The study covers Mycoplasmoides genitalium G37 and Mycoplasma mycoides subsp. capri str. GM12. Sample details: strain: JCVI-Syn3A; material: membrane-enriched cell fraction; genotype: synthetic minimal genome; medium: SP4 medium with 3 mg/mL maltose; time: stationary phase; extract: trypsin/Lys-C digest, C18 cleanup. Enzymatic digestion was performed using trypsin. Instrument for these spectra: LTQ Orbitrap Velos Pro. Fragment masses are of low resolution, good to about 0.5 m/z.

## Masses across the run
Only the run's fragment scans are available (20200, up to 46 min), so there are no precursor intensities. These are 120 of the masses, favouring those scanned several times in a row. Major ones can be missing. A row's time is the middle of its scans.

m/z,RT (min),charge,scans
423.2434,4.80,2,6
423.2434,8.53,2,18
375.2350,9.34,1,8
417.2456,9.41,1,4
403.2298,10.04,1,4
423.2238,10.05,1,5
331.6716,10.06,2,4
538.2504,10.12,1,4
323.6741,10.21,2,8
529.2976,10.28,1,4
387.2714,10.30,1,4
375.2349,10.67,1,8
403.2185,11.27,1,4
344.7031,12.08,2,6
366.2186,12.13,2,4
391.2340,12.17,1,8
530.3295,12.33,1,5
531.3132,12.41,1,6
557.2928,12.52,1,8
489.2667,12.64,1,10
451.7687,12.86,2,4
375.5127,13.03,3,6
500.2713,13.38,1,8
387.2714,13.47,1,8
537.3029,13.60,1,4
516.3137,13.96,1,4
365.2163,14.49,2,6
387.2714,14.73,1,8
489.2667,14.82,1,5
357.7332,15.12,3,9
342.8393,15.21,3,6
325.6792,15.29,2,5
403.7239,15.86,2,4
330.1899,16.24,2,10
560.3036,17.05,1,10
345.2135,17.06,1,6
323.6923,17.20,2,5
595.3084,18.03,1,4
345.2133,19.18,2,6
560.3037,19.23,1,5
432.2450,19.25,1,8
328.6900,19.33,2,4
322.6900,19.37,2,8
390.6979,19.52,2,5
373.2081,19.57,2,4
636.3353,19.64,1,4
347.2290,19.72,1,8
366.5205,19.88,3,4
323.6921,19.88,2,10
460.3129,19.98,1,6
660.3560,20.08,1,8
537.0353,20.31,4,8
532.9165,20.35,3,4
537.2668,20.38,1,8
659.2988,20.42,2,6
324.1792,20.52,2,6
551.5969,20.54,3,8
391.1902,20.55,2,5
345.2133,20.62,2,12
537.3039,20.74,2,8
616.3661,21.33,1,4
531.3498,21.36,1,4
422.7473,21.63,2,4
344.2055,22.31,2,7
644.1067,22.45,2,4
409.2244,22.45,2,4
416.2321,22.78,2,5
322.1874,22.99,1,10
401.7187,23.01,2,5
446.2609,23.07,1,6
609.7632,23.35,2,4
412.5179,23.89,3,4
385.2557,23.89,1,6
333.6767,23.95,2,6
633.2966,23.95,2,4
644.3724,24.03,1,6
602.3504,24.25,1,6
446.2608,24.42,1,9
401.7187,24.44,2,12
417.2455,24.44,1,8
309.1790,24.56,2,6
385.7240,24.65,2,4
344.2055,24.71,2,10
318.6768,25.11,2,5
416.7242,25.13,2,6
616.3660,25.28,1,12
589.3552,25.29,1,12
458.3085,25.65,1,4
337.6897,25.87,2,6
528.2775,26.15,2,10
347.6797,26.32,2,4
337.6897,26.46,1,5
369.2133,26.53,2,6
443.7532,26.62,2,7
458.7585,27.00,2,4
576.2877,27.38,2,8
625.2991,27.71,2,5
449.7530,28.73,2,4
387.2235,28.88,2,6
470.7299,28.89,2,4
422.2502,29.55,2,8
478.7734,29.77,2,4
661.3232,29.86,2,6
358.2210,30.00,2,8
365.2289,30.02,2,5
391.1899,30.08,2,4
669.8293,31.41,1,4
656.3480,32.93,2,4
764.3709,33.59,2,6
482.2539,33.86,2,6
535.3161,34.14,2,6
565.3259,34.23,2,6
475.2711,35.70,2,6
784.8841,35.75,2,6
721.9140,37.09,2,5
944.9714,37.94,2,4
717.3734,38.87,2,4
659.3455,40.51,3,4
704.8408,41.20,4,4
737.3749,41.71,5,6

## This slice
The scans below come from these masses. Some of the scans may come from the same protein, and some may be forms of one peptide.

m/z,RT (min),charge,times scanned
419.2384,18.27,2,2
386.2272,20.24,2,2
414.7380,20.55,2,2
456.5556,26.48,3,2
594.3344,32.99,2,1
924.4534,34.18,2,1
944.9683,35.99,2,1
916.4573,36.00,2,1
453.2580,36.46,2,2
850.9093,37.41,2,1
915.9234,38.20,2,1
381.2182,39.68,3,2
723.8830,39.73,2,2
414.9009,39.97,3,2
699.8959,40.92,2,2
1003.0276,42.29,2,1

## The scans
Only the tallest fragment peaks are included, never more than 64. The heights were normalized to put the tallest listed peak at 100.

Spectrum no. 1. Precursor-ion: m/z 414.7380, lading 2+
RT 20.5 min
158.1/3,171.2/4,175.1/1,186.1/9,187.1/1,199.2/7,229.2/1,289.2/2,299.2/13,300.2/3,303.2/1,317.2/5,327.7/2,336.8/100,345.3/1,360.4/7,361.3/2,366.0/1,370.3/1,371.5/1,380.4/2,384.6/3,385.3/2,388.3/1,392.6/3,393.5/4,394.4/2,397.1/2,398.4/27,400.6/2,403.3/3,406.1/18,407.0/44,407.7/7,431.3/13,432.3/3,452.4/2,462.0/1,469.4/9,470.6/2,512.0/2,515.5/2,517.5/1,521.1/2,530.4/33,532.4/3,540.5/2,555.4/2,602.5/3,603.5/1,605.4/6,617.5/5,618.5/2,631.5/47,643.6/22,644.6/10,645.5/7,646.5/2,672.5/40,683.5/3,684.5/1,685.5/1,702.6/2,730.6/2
Annotated peaks: 289.2: y2; 360.4: y3; 431.3: y4; 530.4: y5; 643.6: y6; 186.1: b2; 299.2: b3; 398.4: b4; 469.4: b5; 540.5: b6; 406.1: parent-H2O²⁺; 361.3: y3 M+1; 432.3: y4 M+1; 470.6: b5 M+1; 644.6: y6 M+1
Potential peptides:
* [+57.0215]-GAIVAANR (70%)
Protein: Dihydrolipoyl dehydrogenase (lpdA, A0AAE2EIN0, Mycoplasma mycoides), if the peptide is right

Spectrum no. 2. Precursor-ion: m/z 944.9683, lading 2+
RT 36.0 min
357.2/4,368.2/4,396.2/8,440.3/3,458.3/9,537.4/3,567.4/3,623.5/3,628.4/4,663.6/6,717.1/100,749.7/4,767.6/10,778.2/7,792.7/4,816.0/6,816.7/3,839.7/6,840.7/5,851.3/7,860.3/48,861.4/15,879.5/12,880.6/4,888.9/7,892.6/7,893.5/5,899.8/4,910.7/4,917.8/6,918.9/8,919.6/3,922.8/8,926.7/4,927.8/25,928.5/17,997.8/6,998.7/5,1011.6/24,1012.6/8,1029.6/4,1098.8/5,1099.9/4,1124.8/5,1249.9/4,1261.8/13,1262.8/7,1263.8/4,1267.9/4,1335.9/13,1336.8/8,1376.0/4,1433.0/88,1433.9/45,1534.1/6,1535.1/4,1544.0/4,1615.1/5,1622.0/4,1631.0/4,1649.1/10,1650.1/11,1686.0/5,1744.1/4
Annotated peaks: -
Potential peptides: not identified

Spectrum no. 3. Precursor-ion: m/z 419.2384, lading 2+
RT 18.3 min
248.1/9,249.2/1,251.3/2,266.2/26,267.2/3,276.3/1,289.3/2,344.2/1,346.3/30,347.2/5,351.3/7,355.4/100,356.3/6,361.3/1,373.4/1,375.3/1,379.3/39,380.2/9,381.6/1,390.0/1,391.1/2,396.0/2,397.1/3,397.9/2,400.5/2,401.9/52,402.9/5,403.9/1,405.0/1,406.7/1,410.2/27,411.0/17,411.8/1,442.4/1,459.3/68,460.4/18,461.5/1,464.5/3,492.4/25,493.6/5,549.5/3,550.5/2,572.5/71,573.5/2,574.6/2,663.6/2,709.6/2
Annotated peaks: 289.3: y2; 346.3: y3; 459.3: y4; 572.5: y5; 709.6: y6; 355.4: y6²⁺; 266.2: b3; 379.3: b4; 492.4: b5; 549.5: b6; 663.6: b7; 248.1: b3-H2O; 351.3: a4; 464.5: a5; 410.2: parent-H2O²⁺; 380.2: b4 M+1; 460.4: y4 M+1; 493.6: b5 M+1; 573.5: y5 M+1
Potential peptides:
* GAHIIGNR (99%)
Protein: Dihydrolipoyl dehydrogenase (lpdA, A0AAE2EIN0, Mycoplasma mycoides)

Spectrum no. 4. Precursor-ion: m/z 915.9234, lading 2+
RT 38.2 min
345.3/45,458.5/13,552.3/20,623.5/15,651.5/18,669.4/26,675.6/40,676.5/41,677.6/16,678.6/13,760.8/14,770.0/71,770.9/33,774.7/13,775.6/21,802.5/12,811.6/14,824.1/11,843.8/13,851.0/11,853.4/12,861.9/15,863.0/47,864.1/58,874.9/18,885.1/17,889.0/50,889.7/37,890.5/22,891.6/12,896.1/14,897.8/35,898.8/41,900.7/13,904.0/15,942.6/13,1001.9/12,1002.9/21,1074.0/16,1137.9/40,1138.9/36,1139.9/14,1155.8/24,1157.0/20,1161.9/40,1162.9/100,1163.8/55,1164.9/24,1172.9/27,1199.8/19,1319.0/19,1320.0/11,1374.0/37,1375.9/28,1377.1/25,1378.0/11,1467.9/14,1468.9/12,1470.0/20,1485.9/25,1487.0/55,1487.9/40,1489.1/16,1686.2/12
Annotated peaks: 345.3: y3; 458.5: y4; 675.6: y6; 774.7: y7; 1002.9: y9; 1162.9: y10; 1319.0: y12; 1375.9: y13; 770.0: y14²⁺; 669.4: b6; 942.6: b8; 1374.0: b12; 1487.0: b13; 552.3: b5-H2O; 651.5: b6-H2O; 811.6: b7-H2O; 1470.0: b13-NH3; 1163.8: y10 M+1; 1320.0: y12 M+1; 1377.1: y13 M+1; 1487.9: b13 M+1
Potential peptides:
* EYYGGVC[+57.0215]LN[+0.9840]VGC[+57.0215]IPTK (90%)
Protein: Dihydrolipoyl dehydrogenase (lpdA, A0AAE2EIN0, Mycoplasma mycoides)

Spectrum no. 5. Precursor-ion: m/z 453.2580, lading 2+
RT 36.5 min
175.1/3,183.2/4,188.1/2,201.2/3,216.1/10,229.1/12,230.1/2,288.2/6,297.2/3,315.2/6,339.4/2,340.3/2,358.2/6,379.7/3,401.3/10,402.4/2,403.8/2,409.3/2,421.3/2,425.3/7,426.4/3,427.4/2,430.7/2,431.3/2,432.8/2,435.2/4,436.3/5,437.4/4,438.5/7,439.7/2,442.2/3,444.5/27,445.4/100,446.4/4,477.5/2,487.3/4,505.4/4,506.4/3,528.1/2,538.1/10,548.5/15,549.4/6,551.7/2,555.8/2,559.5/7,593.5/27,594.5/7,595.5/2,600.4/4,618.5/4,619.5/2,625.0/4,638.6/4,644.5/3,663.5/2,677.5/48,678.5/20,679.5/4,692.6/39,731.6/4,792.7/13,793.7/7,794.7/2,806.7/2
Annotated peaks: 288.2: y2; 401.3: y3; 548.5: y4; 677.5: y5; 792.7: y6; 229.1: b2; 358.2: b3; 505.4: b4; 618.5: b5; 731.6: b6; 487.3: b4-H2O; 600.4: b5-H2O; 201.2: a2; 444.5: parent-H2O²⁺; 402.4: y3 M+1; 549.4: y4 M+1; 619.5: b5 M+1; 678.5: y5 M+1; 793.7: y6 M+1
Potential peptides:
* IDEFILR (99%)
Protein: Ribonuclease Y (rny, Q6MTI6, Mycoplasma mycoides)

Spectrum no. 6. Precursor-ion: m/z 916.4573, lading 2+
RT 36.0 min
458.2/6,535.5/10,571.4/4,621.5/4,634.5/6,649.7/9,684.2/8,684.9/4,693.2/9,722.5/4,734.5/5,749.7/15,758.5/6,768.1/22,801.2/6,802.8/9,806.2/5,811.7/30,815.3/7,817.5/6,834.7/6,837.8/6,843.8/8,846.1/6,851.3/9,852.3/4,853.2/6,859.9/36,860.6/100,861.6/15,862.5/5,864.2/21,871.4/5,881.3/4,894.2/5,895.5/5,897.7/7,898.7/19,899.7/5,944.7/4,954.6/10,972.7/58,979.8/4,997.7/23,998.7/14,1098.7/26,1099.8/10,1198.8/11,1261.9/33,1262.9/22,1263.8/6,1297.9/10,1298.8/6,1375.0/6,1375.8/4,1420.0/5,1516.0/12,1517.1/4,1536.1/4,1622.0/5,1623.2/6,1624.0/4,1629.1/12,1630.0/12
Annotated peaks: 535.5: y5; 634.5: y6; 860.6: y8; 997.7: y9; 1098.7: y10; 1261.9: y11; 1375.0: y12; 768.1: y13²⁺; 1622.0: y14; 811.7: y14²⁺; 859.9: y15²⁺; 571.4: b5; 734.5: b6; 972.7: b8; 1198.8: b10; 1297.9: b11; 649.7: b11²⁺; 693.2: b12²⁺; 1516.0: b13; 1629.1: b14; 843.8: b15²⁺; 979.8: y9-H2O; 802.8: y14-H2O²⁺; 851.3: y15-H2O²⁺; 817.5: b7-H2O; 954.6: b8-H2O; 749.7: b13-H2O²⁺; 944.7: a8; 861.6: y8 M+1; 998.7: y9 M+1; 1099.8: y10 M+1; 1262.9: y11 M+1; 1298.8: b11 M+1; 1375.8: y12 M+1; 1623.2: y14 M+1; 1630.0: b14 M+1
Potential peptides:
* IPSC[+57.0215]IYTHPEVSMIGK (99%)
Protein: Dihydrolipoyl dehydrogenase (lpdA, A0AAE2EIN0, Mycoplasma mycoides)

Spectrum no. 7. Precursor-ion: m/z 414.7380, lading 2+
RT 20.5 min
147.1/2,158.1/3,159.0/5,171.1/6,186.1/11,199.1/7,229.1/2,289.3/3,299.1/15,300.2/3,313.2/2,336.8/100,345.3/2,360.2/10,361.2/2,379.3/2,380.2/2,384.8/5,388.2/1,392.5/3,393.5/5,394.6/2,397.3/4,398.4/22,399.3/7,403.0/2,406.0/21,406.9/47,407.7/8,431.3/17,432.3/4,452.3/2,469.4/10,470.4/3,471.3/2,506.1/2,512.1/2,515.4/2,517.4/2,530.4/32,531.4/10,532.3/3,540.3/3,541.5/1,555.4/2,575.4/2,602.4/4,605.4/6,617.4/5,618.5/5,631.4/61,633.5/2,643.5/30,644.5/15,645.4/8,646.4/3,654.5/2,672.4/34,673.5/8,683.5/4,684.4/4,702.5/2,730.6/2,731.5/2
Annotated peaks: 289.3: y2; 360.2: y3; 431.3: y4; 530.4: y5; 643.5: y6; 186.1: b2; 299.1: b3; 398.4: b4; 469.4: b5; 540.3: b6; 380.2: b4-H2O; 406.0: parent-H2O²⁺; 361.2: y3 M+1; 399.3: b4 M+1; 432.3: y4 M+1; 470.4: b5 M+1; 531.4: y5 M+1; 541.5: b6 M+1; 644.5: y6 M+1
Potential peptides:
* [+57.0215]-GAIVAANR (70%)
Protein: Dihydrolipoyl dehydrogenase (lpdA, A0AAE2EIN0, Mycoplasma mycoides), if the peptide is right

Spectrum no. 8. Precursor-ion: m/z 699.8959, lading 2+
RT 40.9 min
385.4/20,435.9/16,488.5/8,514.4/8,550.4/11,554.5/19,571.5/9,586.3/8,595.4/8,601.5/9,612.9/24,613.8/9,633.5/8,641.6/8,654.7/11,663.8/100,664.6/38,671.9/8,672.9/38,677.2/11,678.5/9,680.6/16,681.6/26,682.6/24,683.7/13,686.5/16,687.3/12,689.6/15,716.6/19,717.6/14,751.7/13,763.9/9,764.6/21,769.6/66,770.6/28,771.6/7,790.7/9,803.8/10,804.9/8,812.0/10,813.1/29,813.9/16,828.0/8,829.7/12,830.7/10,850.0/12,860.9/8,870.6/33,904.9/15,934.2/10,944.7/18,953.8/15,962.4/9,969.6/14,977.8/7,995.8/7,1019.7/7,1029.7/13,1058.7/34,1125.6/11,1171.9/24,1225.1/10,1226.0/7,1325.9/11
Annotated peaks: 488.5: y4; 601.5: y5; 716.6: y6; 829.7: y7; 944.7: y8; 1058.7: y9; 1171.9: y10; 586.3: y10²⁺
Potential peptides:
* LNINDIDIELVK (85%)
Protein: Ribonuclease Y (rny, Q6MTI6, Mycoplasma mycoides)

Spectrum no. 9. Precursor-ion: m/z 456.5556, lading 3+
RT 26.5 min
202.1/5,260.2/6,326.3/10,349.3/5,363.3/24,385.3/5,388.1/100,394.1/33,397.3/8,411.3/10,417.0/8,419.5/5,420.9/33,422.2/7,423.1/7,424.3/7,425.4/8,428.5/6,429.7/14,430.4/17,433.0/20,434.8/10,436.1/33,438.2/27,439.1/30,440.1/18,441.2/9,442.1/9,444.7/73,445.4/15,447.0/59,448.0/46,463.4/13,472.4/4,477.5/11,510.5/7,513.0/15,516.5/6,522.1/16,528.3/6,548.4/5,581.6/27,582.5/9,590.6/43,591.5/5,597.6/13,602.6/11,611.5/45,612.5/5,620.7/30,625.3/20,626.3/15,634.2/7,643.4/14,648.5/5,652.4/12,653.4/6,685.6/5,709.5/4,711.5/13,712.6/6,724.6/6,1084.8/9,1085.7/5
Annotated peaks: 528.3: y4; 643.4: y5; 472.4: y7²⁺; 522.1: y8²⁺; 590.6: y9²⁺; 394.1: y9³⁺; 326.3: b3; 425.4: b4; 363.3: b6²⁺; 420.9: b7²⁺; 477.5: b8²⁺; 611.5: b10²⁺; 463.4: y7-H2O²⁺; 513.0: y8-H2O²⁺; 397.3: y3-H2O or a4
Potential peptides:
* TSHVYHDIMHK (99%)
Protein: Dihydrolipoyl dehydrogenase (lpdA, A0AAE2EIN0, Mycoplasma mycoides)

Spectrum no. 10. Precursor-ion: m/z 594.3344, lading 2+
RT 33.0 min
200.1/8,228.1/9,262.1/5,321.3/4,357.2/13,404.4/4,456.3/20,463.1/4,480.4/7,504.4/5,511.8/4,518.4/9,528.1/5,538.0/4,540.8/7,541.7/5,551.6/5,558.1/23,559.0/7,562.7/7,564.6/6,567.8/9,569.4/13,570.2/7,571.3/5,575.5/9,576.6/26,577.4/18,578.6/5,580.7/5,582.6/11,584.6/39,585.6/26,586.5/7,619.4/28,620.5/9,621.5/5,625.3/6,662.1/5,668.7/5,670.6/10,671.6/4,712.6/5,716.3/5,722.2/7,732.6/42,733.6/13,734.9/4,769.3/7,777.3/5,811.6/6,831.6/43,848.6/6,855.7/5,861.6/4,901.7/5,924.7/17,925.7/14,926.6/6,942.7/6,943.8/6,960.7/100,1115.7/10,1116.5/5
Annotated peaks: 404.4: y4; 518.4: y5; 619.4: y6; 732.6: y7; 831.6: y8; 960.7: y9; 228.1: b2; 357.2: b3; 456.3: b4; 569.4: b5; 670.6: b6; 855.7: b8; 924.7: b9-H2O; 200.1: a2; 620.5: y6 M+1; 671.6: b6 M+1; 733.6: y7 M+1
Potential peptides:
* NIEVITNASVK (99%)
Protein: Dihydrolipoyl dehydrogenase (lpdA, A0AAE2EIN0, Mycoplasma mycoides)

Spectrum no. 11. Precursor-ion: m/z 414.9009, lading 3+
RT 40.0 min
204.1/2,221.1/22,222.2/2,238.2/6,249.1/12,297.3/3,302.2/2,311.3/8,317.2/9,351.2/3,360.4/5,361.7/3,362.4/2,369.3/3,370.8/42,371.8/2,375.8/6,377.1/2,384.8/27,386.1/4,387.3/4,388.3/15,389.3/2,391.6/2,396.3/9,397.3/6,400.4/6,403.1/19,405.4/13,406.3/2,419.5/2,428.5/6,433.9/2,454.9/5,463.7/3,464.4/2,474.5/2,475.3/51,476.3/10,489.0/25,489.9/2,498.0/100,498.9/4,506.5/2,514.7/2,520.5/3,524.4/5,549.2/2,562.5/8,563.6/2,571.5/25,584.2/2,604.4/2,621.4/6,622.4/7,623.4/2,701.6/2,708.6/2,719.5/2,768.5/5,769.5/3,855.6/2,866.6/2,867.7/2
Annotated peaks: 317.2: y3; 388.3: y4; 475.3: y5; 238.2: y5²⁺; 622.4: y6; 360.4: y7²⁺; 866.6: y8; 433.9: y8²⁺; 498.0: y9²⁺; 571.5: y10²⁺; 249.1: b2; 524.4: b4; 621.4: b5; 311.3: b5²⁺; 768.5: b6; 384.8: b6²⁺; 428.5: b7²⁺; 463.7: b8²⁺; 520.5: b9²⁺; 489.0: y9-H2O²⁺; 562.5: y10-H2O²⁺; 221.1: a2; 389.3: y4 M+1; 476.3: y5 M+1; 623.4: y6 M+1; 769.5: b6 M+1
Potential peptides:
* TFKFPFSAIGK (99%)
Protein: Dihydrolipoyl dehydrogenase (lpdA, A0AAE2EIN0, Mycoplasma mycoides)

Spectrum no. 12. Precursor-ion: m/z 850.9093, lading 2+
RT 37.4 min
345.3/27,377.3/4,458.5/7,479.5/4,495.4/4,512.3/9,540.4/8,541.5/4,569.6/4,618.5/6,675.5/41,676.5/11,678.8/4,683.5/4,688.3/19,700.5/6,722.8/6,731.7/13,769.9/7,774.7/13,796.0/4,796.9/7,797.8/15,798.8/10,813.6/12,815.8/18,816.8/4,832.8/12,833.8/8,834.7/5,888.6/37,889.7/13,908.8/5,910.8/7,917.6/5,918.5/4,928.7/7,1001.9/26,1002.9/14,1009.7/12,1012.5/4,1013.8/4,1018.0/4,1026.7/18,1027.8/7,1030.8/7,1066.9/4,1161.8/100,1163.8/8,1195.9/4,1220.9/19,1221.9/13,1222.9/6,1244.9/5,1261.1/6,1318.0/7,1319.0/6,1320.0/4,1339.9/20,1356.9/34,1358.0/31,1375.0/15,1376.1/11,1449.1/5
Compared with scan 4, this peptide measures about 130.03 Da lighter. Shared peaks include scan 4's y3, y4, y6 and y7. Moved by the same mass: that scan's b13 to 1356.9 (b12 here).
Annotated peaks: 345.3: y3; 458.5: y4; 618.5: y5; 675.5: y6; 774.7: y7; 888.6: y8; 1001.9: y9; 1161.8: y10; 1261.1: y11; 1318.0: y12; 1375.0: y13; 688.3: y13²⁺; 540.4: b5; 700.5: b6; 813.6: b7; 1026.7: b9; 1356.9: b12; 910.8: b8-NH3; 1009.7: b9-NH3; 1339.9: b12-NH3; 512.3: a5; 676.5: y6 M+1; 889.7: y8 M+1; 1002.9: y9 M+1; 1027.8: b9 M+1; 1319.0: y12 M+1; 1358.0: b12 M+1; 1376.1: y13 M+1
Potential peptides:
* YYGGVC[+57.0215]LNVGC[+57.0215]IPTK (99%)
Protein: Dihydrolipoyl dehydrogenase (lpdA, A0AAE2EIN0, Mycoplasma mycoides)

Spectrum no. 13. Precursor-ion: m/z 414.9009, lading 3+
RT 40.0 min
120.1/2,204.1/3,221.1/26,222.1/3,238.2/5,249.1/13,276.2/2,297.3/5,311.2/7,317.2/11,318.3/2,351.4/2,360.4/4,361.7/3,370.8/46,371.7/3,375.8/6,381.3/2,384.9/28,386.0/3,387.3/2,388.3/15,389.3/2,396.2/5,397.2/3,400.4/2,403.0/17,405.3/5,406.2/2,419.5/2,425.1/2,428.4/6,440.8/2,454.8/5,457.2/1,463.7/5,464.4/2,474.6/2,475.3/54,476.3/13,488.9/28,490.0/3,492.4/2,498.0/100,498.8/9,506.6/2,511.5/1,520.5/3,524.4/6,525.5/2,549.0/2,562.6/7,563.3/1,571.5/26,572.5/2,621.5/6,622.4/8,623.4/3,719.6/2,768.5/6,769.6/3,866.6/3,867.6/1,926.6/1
Same precursor as scan 11 and at about the same time. Recurring here: scan 11's y4, y5, y5²⁺, y6, y7²⁺, y8, y9²⁺ and y10²⁺.
Annotated peaks: 204.1: y2; 317.2: y3; 388.3: y4; 475.3: y5; 238.2: y5²⁺; 622.4: y6; 360.4: y7²⁺; 866.6: y8; 498.0: y9²⁺; 571.5: y10²⁺; 249.1: b2; 524.4: b4; 621.5: b5; 311.2: b5²⁺; 768.5: b6; 384.9: b6²⁺; 428.4: b7²⁺; 463.7: b8²⁺; 520.5: b9²⁺; 549.0: b10²⁺; 488.9: y9-H2O²⁺; 221.1: a2; 120.1: imm(F); 389.3: y4 M+1; 476.3: y5 M+1; 525.5: b4 M+1; 623.4: y6 M+1; 769.6: b6 M+1; 867.6: y8 M+1
Potential peptides:
* TFKFPFSAIGK (99%)
Protein: Dihydrolipoyl dehydrogenase (lpdA, A0AAE2EIN0, Mycoplasma mycoides)

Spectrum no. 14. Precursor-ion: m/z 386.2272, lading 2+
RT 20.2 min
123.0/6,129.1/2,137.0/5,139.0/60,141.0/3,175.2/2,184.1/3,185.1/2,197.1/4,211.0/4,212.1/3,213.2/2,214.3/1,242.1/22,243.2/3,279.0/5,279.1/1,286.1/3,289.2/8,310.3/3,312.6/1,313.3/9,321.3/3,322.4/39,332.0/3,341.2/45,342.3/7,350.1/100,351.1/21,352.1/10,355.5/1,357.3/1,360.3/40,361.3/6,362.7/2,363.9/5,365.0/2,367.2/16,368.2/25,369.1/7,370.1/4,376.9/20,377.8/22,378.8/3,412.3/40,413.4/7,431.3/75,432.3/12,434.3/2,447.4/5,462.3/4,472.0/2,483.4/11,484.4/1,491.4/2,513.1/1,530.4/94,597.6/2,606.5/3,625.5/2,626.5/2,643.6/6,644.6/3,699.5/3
Annotated peaks: 175.2: y1; 289.2: y2; 360.3: y3; 431.3: y4; 530.4: y5; 643.6: y6; 322.4: y6²⁺; 129.1: b2; 242.1: b3; 341.2: b4; 412.3: b5; 483.4: b6; 625.5: y6-H2O; 313.3: a4; 361.3: y3 M+1; 413.4: b5 M+1; 432.3: y4 M+1; 484.4: b6 M+1
Potential peptides:
* GAIVAANR (99%)
Protein: Dihydrolipoyl dehydrogenase (lpdA, A0AAE2EIN0, Mycoplasma mycoides)

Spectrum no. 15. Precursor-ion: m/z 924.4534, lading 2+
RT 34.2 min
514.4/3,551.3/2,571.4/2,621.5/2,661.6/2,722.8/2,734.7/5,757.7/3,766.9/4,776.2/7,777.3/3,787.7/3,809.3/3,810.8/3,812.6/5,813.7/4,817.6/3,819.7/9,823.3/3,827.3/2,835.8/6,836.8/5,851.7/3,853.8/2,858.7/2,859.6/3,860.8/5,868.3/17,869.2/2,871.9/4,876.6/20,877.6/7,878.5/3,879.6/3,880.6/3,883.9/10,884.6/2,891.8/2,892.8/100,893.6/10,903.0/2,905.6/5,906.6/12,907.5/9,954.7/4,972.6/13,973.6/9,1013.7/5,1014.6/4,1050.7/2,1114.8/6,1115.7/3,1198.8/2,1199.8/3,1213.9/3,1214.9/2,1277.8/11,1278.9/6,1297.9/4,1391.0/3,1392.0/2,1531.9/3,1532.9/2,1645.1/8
Compared with scan 6, this peptide measures about 15.99 Da heavier. Recurring here: that scan's b5, b6, b8, b10 and b11. Shifted by that mass: scan 6's b13 to 1531.9, b14 to 1645.1, y8 to 876.6, y9 to 1013.7, y10 to 1114.8.
Annotated peaks: 876.6: y8; 1013.7: y9; 1114.8: y10; 1277.8: y11; 1391.0: y12; 776.2: y13²⁺; 819.7: y14²⁺; 868.3: y15²⁺; 571.4: b5; 734.7: b6; 972.6: b8; 1198.8: b10; 1297.9: b11; 1531.9: b13; 1645.1: b14; 817.6: b7-H2O; 954.7: b8-H2O; 877.6: y8 M+1; 973.6: b8 M+1; 1115.7: y10 M+1; 1278.9: y11 M+1; 1392.0: y12 M+1
Potential peptides:
* IPSC[+57.0215]IYTHPEVSM[+15.9949]IGK (99%)
Protein: Dihydrolipoyl dehydrogenase (lpdA, A0AAE2EIN0, Mycoplasma mycoides)

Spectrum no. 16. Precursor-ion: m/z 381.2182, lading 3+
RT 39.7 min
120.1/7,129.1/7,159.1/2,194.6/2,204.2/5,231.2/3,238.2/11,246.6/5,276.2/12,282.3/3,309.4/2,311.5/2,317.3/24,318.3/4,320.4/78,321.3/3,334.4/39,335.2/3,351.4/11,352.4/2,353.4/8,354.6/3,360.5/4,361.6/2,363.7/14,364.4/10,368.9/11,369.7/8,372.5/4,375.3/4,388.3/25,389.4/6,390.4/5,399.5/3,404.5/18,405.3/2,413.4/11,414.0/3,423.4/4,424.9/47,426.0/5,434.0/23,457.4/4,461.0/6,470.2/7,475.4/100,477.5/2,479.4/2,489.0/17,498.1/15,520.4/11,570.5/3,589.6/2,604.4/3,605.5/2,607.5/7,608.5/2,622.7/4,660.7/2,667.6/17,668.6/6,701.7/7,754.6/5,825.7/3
Compared with scan 11, the neutral mass is about 101.05 Da lighter. The peaks in common include scan 11's y3, y4, y5, y5²⁺, y7²⁺, y8²⁺ and y9²⁺. Moved by the same mass, divided by the ion's charge: that scan's b4 to 423.4 (b3 here), b5 to 520.4 (b4 here), b6 to 667.6 (b5 here), b6²⁺ to 334.4 (b5²⁺ here), b8²⁺ to 413.4 (b7²⁺ here).
Annotated peaks: 204.2: y2; 317.3: y3; 388.3: y4; 475.4: y5; 238.2: y5²⁺; 360.5: y7²⁺; 434.0: y8²⁺; 498.1: y9²⁺; 276.2: b2; 423.4: b3; 520.4: b4; 667.6: b5; 334.4: b5²⁺; 413.4: b7²⁺; 604.4: y6-H2O; 351.4: y7-H2O²⁺; 424.9: y8-H2O²⁺; 489.0: y9-H2O²⁺; 368.9: b6-H2O²⁺; 404.5: b7-H2O²⁺; 389.4: y4 M+1; 668.6: b5 M+1
Potential peptides:
* FKFPFSAIGK (99%)
Protein: Dihydrolipoyl dehydrogenase (lpdA, A0AAE2EIN0, Mycoplasma mycoides)

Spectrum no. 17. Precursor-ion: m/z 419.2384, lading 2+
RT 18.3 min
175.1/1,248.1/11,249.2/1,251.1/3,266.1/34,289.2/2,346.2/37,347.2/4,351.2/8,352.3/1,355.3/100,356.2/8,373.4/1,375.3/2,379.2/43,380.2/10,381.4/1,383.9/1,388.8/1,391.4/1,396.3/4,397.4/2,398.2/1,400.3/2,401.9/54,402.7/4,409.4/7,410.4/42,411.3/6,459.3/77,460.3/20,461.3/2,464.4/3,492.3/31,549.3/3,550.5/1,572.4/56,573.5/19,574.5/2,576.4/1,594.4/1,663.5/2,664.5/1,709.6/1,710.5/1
Same precursor as scan 3 and at about the same time. Recurring here: that scan's b4, b5, b6, b7, y3, y4, y5 and y6²⁺.
Annotated peaks: 346.2: y3; 459.3: y4; 572.4: y5; 355.3: y6²⁺; 266.1: b3; 379.2: b4; 492.3: b5; 549.3: b6; 663.5: b7; 248.1: b3-H2O; 351.2: a4; 464.4: a5; 410.4: parent-H2O²⁺; 380.2: b4 M+1; 460.3: y4 M+1; 550.5: b6 M+1; 573.5: y5 M+1
Potential peptides:
* GAHIIGNR (99%)
Protein: Dihydrolipoyl dehydrogenase (lpdA, A0AAE2EIN0, Mycoplasma mycoides)

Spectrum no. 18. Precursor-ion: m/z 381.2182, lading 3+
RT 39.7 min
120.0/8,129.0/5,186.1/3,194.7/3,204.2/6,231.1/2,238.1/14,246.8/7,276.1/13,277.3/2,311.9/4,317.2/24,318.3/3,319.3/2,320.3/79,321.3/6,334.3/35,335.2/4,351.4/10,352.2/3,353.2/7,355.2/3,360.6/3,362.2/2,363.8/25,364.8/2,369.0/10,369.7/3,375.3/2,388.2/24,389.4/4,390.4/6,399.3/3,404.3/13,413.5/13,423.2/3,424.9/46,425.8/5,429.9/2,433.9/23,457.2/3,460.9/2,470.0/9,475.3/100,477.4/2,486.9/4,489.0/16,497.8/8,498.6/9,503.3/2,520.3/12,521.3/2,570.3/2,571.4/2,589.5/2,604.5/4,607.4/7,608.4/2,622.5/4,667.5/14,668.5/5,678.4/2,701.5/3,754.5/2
The same precursor as scan 16 and at about the same time. Shared peaks include scan 16's b7²⁺, y2, y3, y4, y5, y5²⁺, y8²⁺ and y9²⁺.
Annotated peaks: 204.2: y2; 317.2: y3; 388.2: y4; 194.7: y4²⁺; 475.3: y5; 238.1: y5²⁺; 622.5: y6; 433.9: y8²⁺; 497.8: y9²⁺; 276.1: b2; 423.2: b3; 520.3: b4; 667.5: b5; 334.3: b5²⁺; 754.5: b6; 413.5: b7²⁺; 470.0: b8²⁺; 498.6: b9²⁺; 186.1: y2-H2O; 351.4: y7-H2O²⁺; 424.9: y8-H2O²⁺; 489.0: y9-H2O²⁺; 369.0: b6-H2O²⁺; 404.3: b7-H2O²⁺; 389.4: y4 M+1; 521.3: b4 M+1; 668.5: b5 M+1
Potential peptides:
* FKFPFSAIGK (99%)
Protein: Dihydrolipoyl dehydrogenase (lpdA, A0AAE2EIN0, Mycoplasma mycoides)

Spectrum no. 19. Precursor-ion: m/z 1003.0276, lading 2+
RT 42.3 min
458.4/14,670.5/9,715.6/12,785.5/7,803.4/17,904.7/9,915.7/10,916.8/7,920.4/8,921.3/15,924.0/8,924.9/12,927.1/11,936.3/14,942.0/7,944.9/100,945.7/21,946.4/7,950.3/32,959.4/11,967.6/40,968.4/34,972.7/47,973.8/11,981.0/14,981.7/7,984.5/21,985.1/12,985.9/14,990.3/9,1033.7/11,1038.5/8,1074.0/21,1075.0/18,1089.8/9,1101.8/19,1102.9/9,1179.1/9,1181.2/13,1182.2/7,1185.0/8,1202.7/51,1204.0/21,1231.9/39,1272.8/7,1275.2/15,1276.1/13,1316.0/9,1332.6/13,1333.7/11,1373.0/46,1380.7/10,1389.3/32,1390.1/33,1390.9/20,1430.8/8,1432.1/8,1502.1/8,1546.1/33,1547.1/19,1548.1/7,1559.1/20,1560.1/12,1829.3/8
Annotated peaks: 458.4: y4; 715.6: y6; 915.7: y8; 972.7: y9; 1101.8: y10; 1202.7: y11; 1316.0: y12; 1373.0: y13; 1502.1: y14; 1559.1: y15; 803.4: b8; 904.7: b9; 1033.7: b10; 1185.0: y11-H2O; 785.5: b8-H2O; 1272.8: b13-H2O; 916.8: y8 M+1; 973.8: y9 M+1; 1102.9: y10 M+1; 1560.1: y15 M+1
Potential peptides:
* FADIGEGLTEGTVAE[+57.0215]VLVK (70%)
Protein: Dihydrolipoyl dehydrogenase (lpdA, A0AAE2EIN0, Mycoplasma mycoides), if the peptide is right

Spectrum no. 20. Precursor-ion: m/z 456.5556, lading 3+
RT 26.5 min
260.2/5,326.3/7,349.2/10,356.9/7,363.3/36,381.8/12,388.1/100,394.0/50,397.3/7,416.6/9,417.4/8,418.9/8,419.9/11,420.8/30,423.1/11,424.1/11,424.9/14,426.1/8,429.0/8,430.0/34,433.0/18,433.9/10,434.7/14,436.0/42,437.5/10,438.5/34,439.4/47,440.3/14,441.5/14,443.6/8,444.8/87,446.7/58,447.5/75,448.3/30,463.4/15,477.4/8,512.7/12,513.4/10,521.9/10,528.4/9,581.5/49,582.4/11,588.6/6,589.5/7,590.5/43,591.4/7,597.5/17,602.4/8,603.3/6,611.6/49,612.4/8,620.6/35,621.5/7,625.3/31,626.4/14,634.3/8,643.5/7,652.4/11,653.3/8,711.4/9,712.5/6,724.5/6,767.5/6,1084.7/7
Same precursor as scan 9 and at about the same time. Recurring here: that scan's b7²⁺, b8²⁺, b10²⁺, y4, y5, y8²⁺, y9²⁺ and y9³⁺.
Annotated peaks: 528.4: y4; 643.5: y5; 521.9: y8²⁺; 590.5: y9²⁺; 394.0: y9³⁺; 423.1: y10³⁺; 326.3: b3; 363.3: b6²⁺; 420.8: b7²⁺; 477.4: b8²⁺; 1084.7: b9; 611.6: b10²⁺; 381.8: y6-H2O²⁺; 463.4: y7-H2O²⁺; 602.4: b10-H2O²⁺
Potential peptides:
* TSHVYHDIMHK (99%)
Protein: Dihydrolipoyl dehydrogenase (lpdA, A0AAE2EIN0, Mycoplasma mycoides)

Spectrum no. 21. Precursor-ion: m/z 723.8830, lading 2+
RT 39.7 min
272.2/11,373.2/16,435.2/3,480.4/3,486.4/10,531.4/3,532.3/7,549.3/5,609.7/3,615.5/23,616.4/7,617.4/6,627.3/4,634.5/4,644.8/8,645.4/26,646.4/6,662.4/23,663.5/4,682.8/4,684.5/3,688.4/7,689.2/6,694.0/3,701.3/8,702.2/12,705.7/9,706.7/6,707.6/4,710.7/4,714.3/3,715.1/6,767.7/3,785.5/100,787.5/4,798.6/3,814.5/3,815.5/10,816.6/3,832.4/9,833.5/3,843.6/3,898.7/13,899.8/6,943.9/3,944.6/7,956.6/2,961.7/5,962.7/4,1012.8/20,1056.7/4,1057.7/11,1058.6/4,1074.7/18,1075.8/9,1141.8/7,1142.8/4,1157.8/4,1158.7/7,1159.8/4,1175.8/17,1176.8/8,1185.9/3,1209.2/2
Annotated peaks: 272.2: y2; 373.2: y3; 486.4: y4; 615.5: y5; 785.5: y7; 898.7: y8; 1012.8: y9; 1141.8: y10; 435.2: b4; 549.3: b5; 662.4: b6; 832.4: b8; 1074.7: b10; 1175.8: b11; 531.4: b5-H2O; 532.3: b5-NH3; 645.4: b6-NH3; 814.5: b8-H2O; 815.5: b8-NH3; 1056.7: b10-H2O; 1057.7: b10-NH3; 1158.7: b11-NH3; 634.5: a6; 715.1: parent-H2O²⁺; 616.4: y5 M+1; 646.4: b6-NH3 M+1; 663.5: b6 M+1; 816.6: b8-NH3 M+1; 833.5: b8 M+1; 899.8: y8 M+1; 1058.6: b10-NH3 M+1; 1075.8: b10 M+1; 1142.8: y10 M+1; 1159.8: b11-NH3 M+1; 1176.8: b11 M+1
Potential peptides:
* TGFENIGLELTPR (99%)
Protein: Dihydrolipoyl dehydrogenase (lpdA, A0AAE2EIN0, Mycoplasma mycoides)

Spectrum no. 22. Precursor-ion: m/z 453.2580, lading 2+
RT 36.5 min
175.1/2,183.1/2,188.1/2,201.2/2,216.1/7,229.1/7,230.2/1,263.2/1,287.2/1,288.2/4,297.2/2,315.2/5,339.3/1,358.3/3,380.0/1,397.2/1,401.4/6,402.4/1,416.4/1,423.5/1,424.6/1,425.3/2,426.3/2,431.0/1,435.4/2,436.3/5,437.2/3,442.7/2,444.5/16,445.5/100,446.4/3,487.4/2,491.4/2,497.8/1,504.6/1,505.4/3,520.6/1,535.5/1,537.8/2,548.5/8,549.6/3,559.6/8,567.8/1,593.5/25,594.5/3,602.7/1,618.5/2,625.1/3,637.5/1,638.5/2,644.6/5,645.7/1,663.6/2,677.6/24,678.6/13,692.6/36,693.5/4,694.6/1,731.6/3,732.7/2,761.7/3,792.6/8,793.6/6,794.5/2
The same precursor as scan 5 and at about the same time. The peaks in common include scan 5's b4, b5, b6, y2, y3, y4, y5 and y6.
Annotated peaks: 288.2: y2; 401.4: y3; 548.5: y4; 677.6: y5; 792.6: y6; 229.1: b2; 358.3: b3; 505.4: b4; 618.5: b5; 731.6: b6; 444.5: parent-H2O²⁺; 402.4: y3 M+1; 549.6: y4 M+1; 678.6: y5 M+1
Potential peptides:
* IDEFILR (99%)
Protein: Ribonuclease Y (rny, Q6MTI6, Mycoplasma mycoides)

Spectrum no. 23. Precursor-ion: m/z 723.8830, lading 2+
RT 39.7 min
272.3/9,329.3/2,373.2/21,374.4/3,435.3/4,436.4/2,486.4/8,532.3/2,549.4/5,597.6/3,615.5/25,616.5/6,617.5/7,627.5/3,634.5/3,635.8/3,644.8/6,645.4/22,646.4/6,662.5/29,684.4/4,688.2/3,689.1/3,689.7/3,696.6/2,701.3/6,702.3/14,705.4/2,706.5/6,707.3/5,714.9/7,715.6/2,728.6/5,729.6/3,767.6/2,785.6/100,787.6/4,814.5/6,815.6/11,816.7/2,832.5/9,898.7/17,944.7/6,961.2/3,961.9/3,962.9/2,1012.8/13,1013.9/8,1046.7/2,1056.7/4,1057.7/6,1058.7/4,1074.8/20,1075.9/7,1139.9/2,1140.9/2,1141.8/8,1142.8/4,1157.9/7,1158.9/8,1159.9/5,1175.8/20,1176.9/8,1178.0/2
Same precursor as scan 21 and at about the same time. The peaks in common include scan 21's y2, y3, y4, y5, y7, y8, y9 and y10.
Annotated peaks: 272.3: y2; 373.2: y3; 486.4: y4; 615.5: y5; 728.6: y6; 785.6: y7; 898.7: y8; 1012.8: y9; 1141.8: y10; 435.3: b4; 549.4: b5; 662.5: b6; 832.5: b8; 1074.8: b10; 1175.8: b11; 597.6: y5-H2O; 767.6: y7-H2O; 532.3: b5-NH3; 645.4: b6-NH3; 814.5: b8-H2O; 815.6: b8-NH3; 1056.7: b10-H2O; 1057.7: b10-NH3; 634.5: a6; 374.4: y3 M+1; 616.5: y5 M+1; 646.4: b6-NH3 M+1; 816.7: b8-NH3 M+1; 1013.9: y9 M+1; 1058.7: b10-NH3 M+1; 1075.9: b10 M+1; 1142.8: y10 M+1; 1176.9: b11 M+1
Potential peptides:
* TGFENIGLELTPR (99%)
Protein: Dihydrolipoyl dehydrogenase (lpdA, A0AAE2EIN0, Mycoplasma mycoides)

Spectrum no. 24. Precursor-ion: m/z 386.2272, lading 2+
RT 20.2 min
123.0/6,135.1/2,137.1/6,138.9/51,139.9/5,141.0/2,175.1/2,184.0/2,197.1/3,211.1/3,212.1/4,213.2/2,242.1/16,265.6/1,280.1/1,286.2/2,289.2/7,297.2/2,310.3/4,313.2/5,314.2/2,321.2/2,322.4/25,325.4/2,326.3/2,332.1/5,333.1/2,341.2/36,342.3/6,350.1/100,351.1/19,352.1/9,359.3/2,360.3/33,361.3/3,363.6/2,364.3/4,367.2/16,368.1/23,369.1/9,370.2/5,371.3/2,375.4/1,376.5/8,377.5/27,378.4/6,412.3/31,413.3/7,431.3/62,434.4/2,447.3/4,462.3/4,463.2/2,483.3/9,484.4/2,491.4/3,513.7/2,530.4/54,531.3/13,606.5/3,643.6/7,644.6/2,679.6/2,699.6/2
The same precursor as scan 14 and at about the same time. Recurring here: scan 14's b5, b6, y2, y3, y4, y5, y6 and y6²⁺.
Annotated peaks: 289.2: y2; 360.3: y3; 431.3: y4; 530.4: y5; 643.6: y6; 322.4: y6²⁺; 242.1: b3; 341.2: b4; 412.3: b5; 483.3: b6; 377.5: parent-H2O²⁺; 361.3: y3 M+1; 413.3: b5 M+1; 484.4: b6 M+1; 531.3: y5 M+1; 644.6: y6 M+1
Potential peptides:
* GAIVAANR (99%)
Protein: Dihydrolipoyl dehydrogenase (lpdA, A0AAE2EIN0, Mycoplasma mycoides)

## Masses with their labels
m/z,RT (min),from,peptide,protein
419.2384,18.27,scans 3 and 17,GAHIIGNR,lpdA
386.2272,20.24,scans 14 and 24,GAIVAANR,lpdA
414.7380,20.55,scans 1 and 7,[+57.0215]-GAIVAANR (uncertain),"lpdA, if the peptide is right"
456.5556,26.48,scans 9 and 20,TSHVYHDIMHK,lpdA
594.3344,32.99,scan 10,NIEVITNASVK,lpdA
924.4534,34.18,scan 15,IPSC[+57.0215]IYTHPEVSM[+15.9949]IGK,lpdA
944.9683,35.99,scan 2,unlabelled,-
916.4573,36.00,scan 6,IPSC[+57.0215]IYTHPEVSMIGK,lpdA
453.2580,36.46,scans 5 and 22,IDEFILR,rny
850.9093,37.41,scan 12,YYGGVC[+57.0215]LNVGC[+57.0215]IPTK,lpdA
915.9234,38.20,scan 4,EYYGGVC[+57.0215]LN[+0.9840]VGC[+57.0215]IPTK,lpdA
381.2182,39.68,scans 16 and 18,FKFPFSAIGK,lpdA
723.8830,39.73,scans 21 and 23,TGFENIGLELTPR,lpdA
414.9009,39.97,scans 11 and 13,TFKFPFSAIGK,lpdA
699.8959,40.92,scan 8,LNINDIDIELVK,rny
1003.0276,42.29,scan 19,FADIGEGLTEGTVAE[+57.0215]VLVK (uncertain),"lpdA, if the peptide is right"

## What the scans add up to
- Scans 3, 4, 6, 9, 10, 11, 12, 13, 14, 15, 16, 17, 18, 20, 21, 23 and 24: 10 peptides of Dihydrolipoyl dehydrogenase (lpdA, A0AAE2EIN0, Mycoplasma mycoides). These scans cover residues 161-176, 181-191, 357-367, 401-413, 448-455, 475-490, 504-514 and 538-545 of its 595 residues. Scans 1, 7 and 19 may belong here too.
- Scans 5, 8 and 22: 2 peptides of Ribonuclease Y (rny, Q6MTI6, Mycoplasma mycoides). These scans cover residues 299-310 and 427-433 of its 509 residues.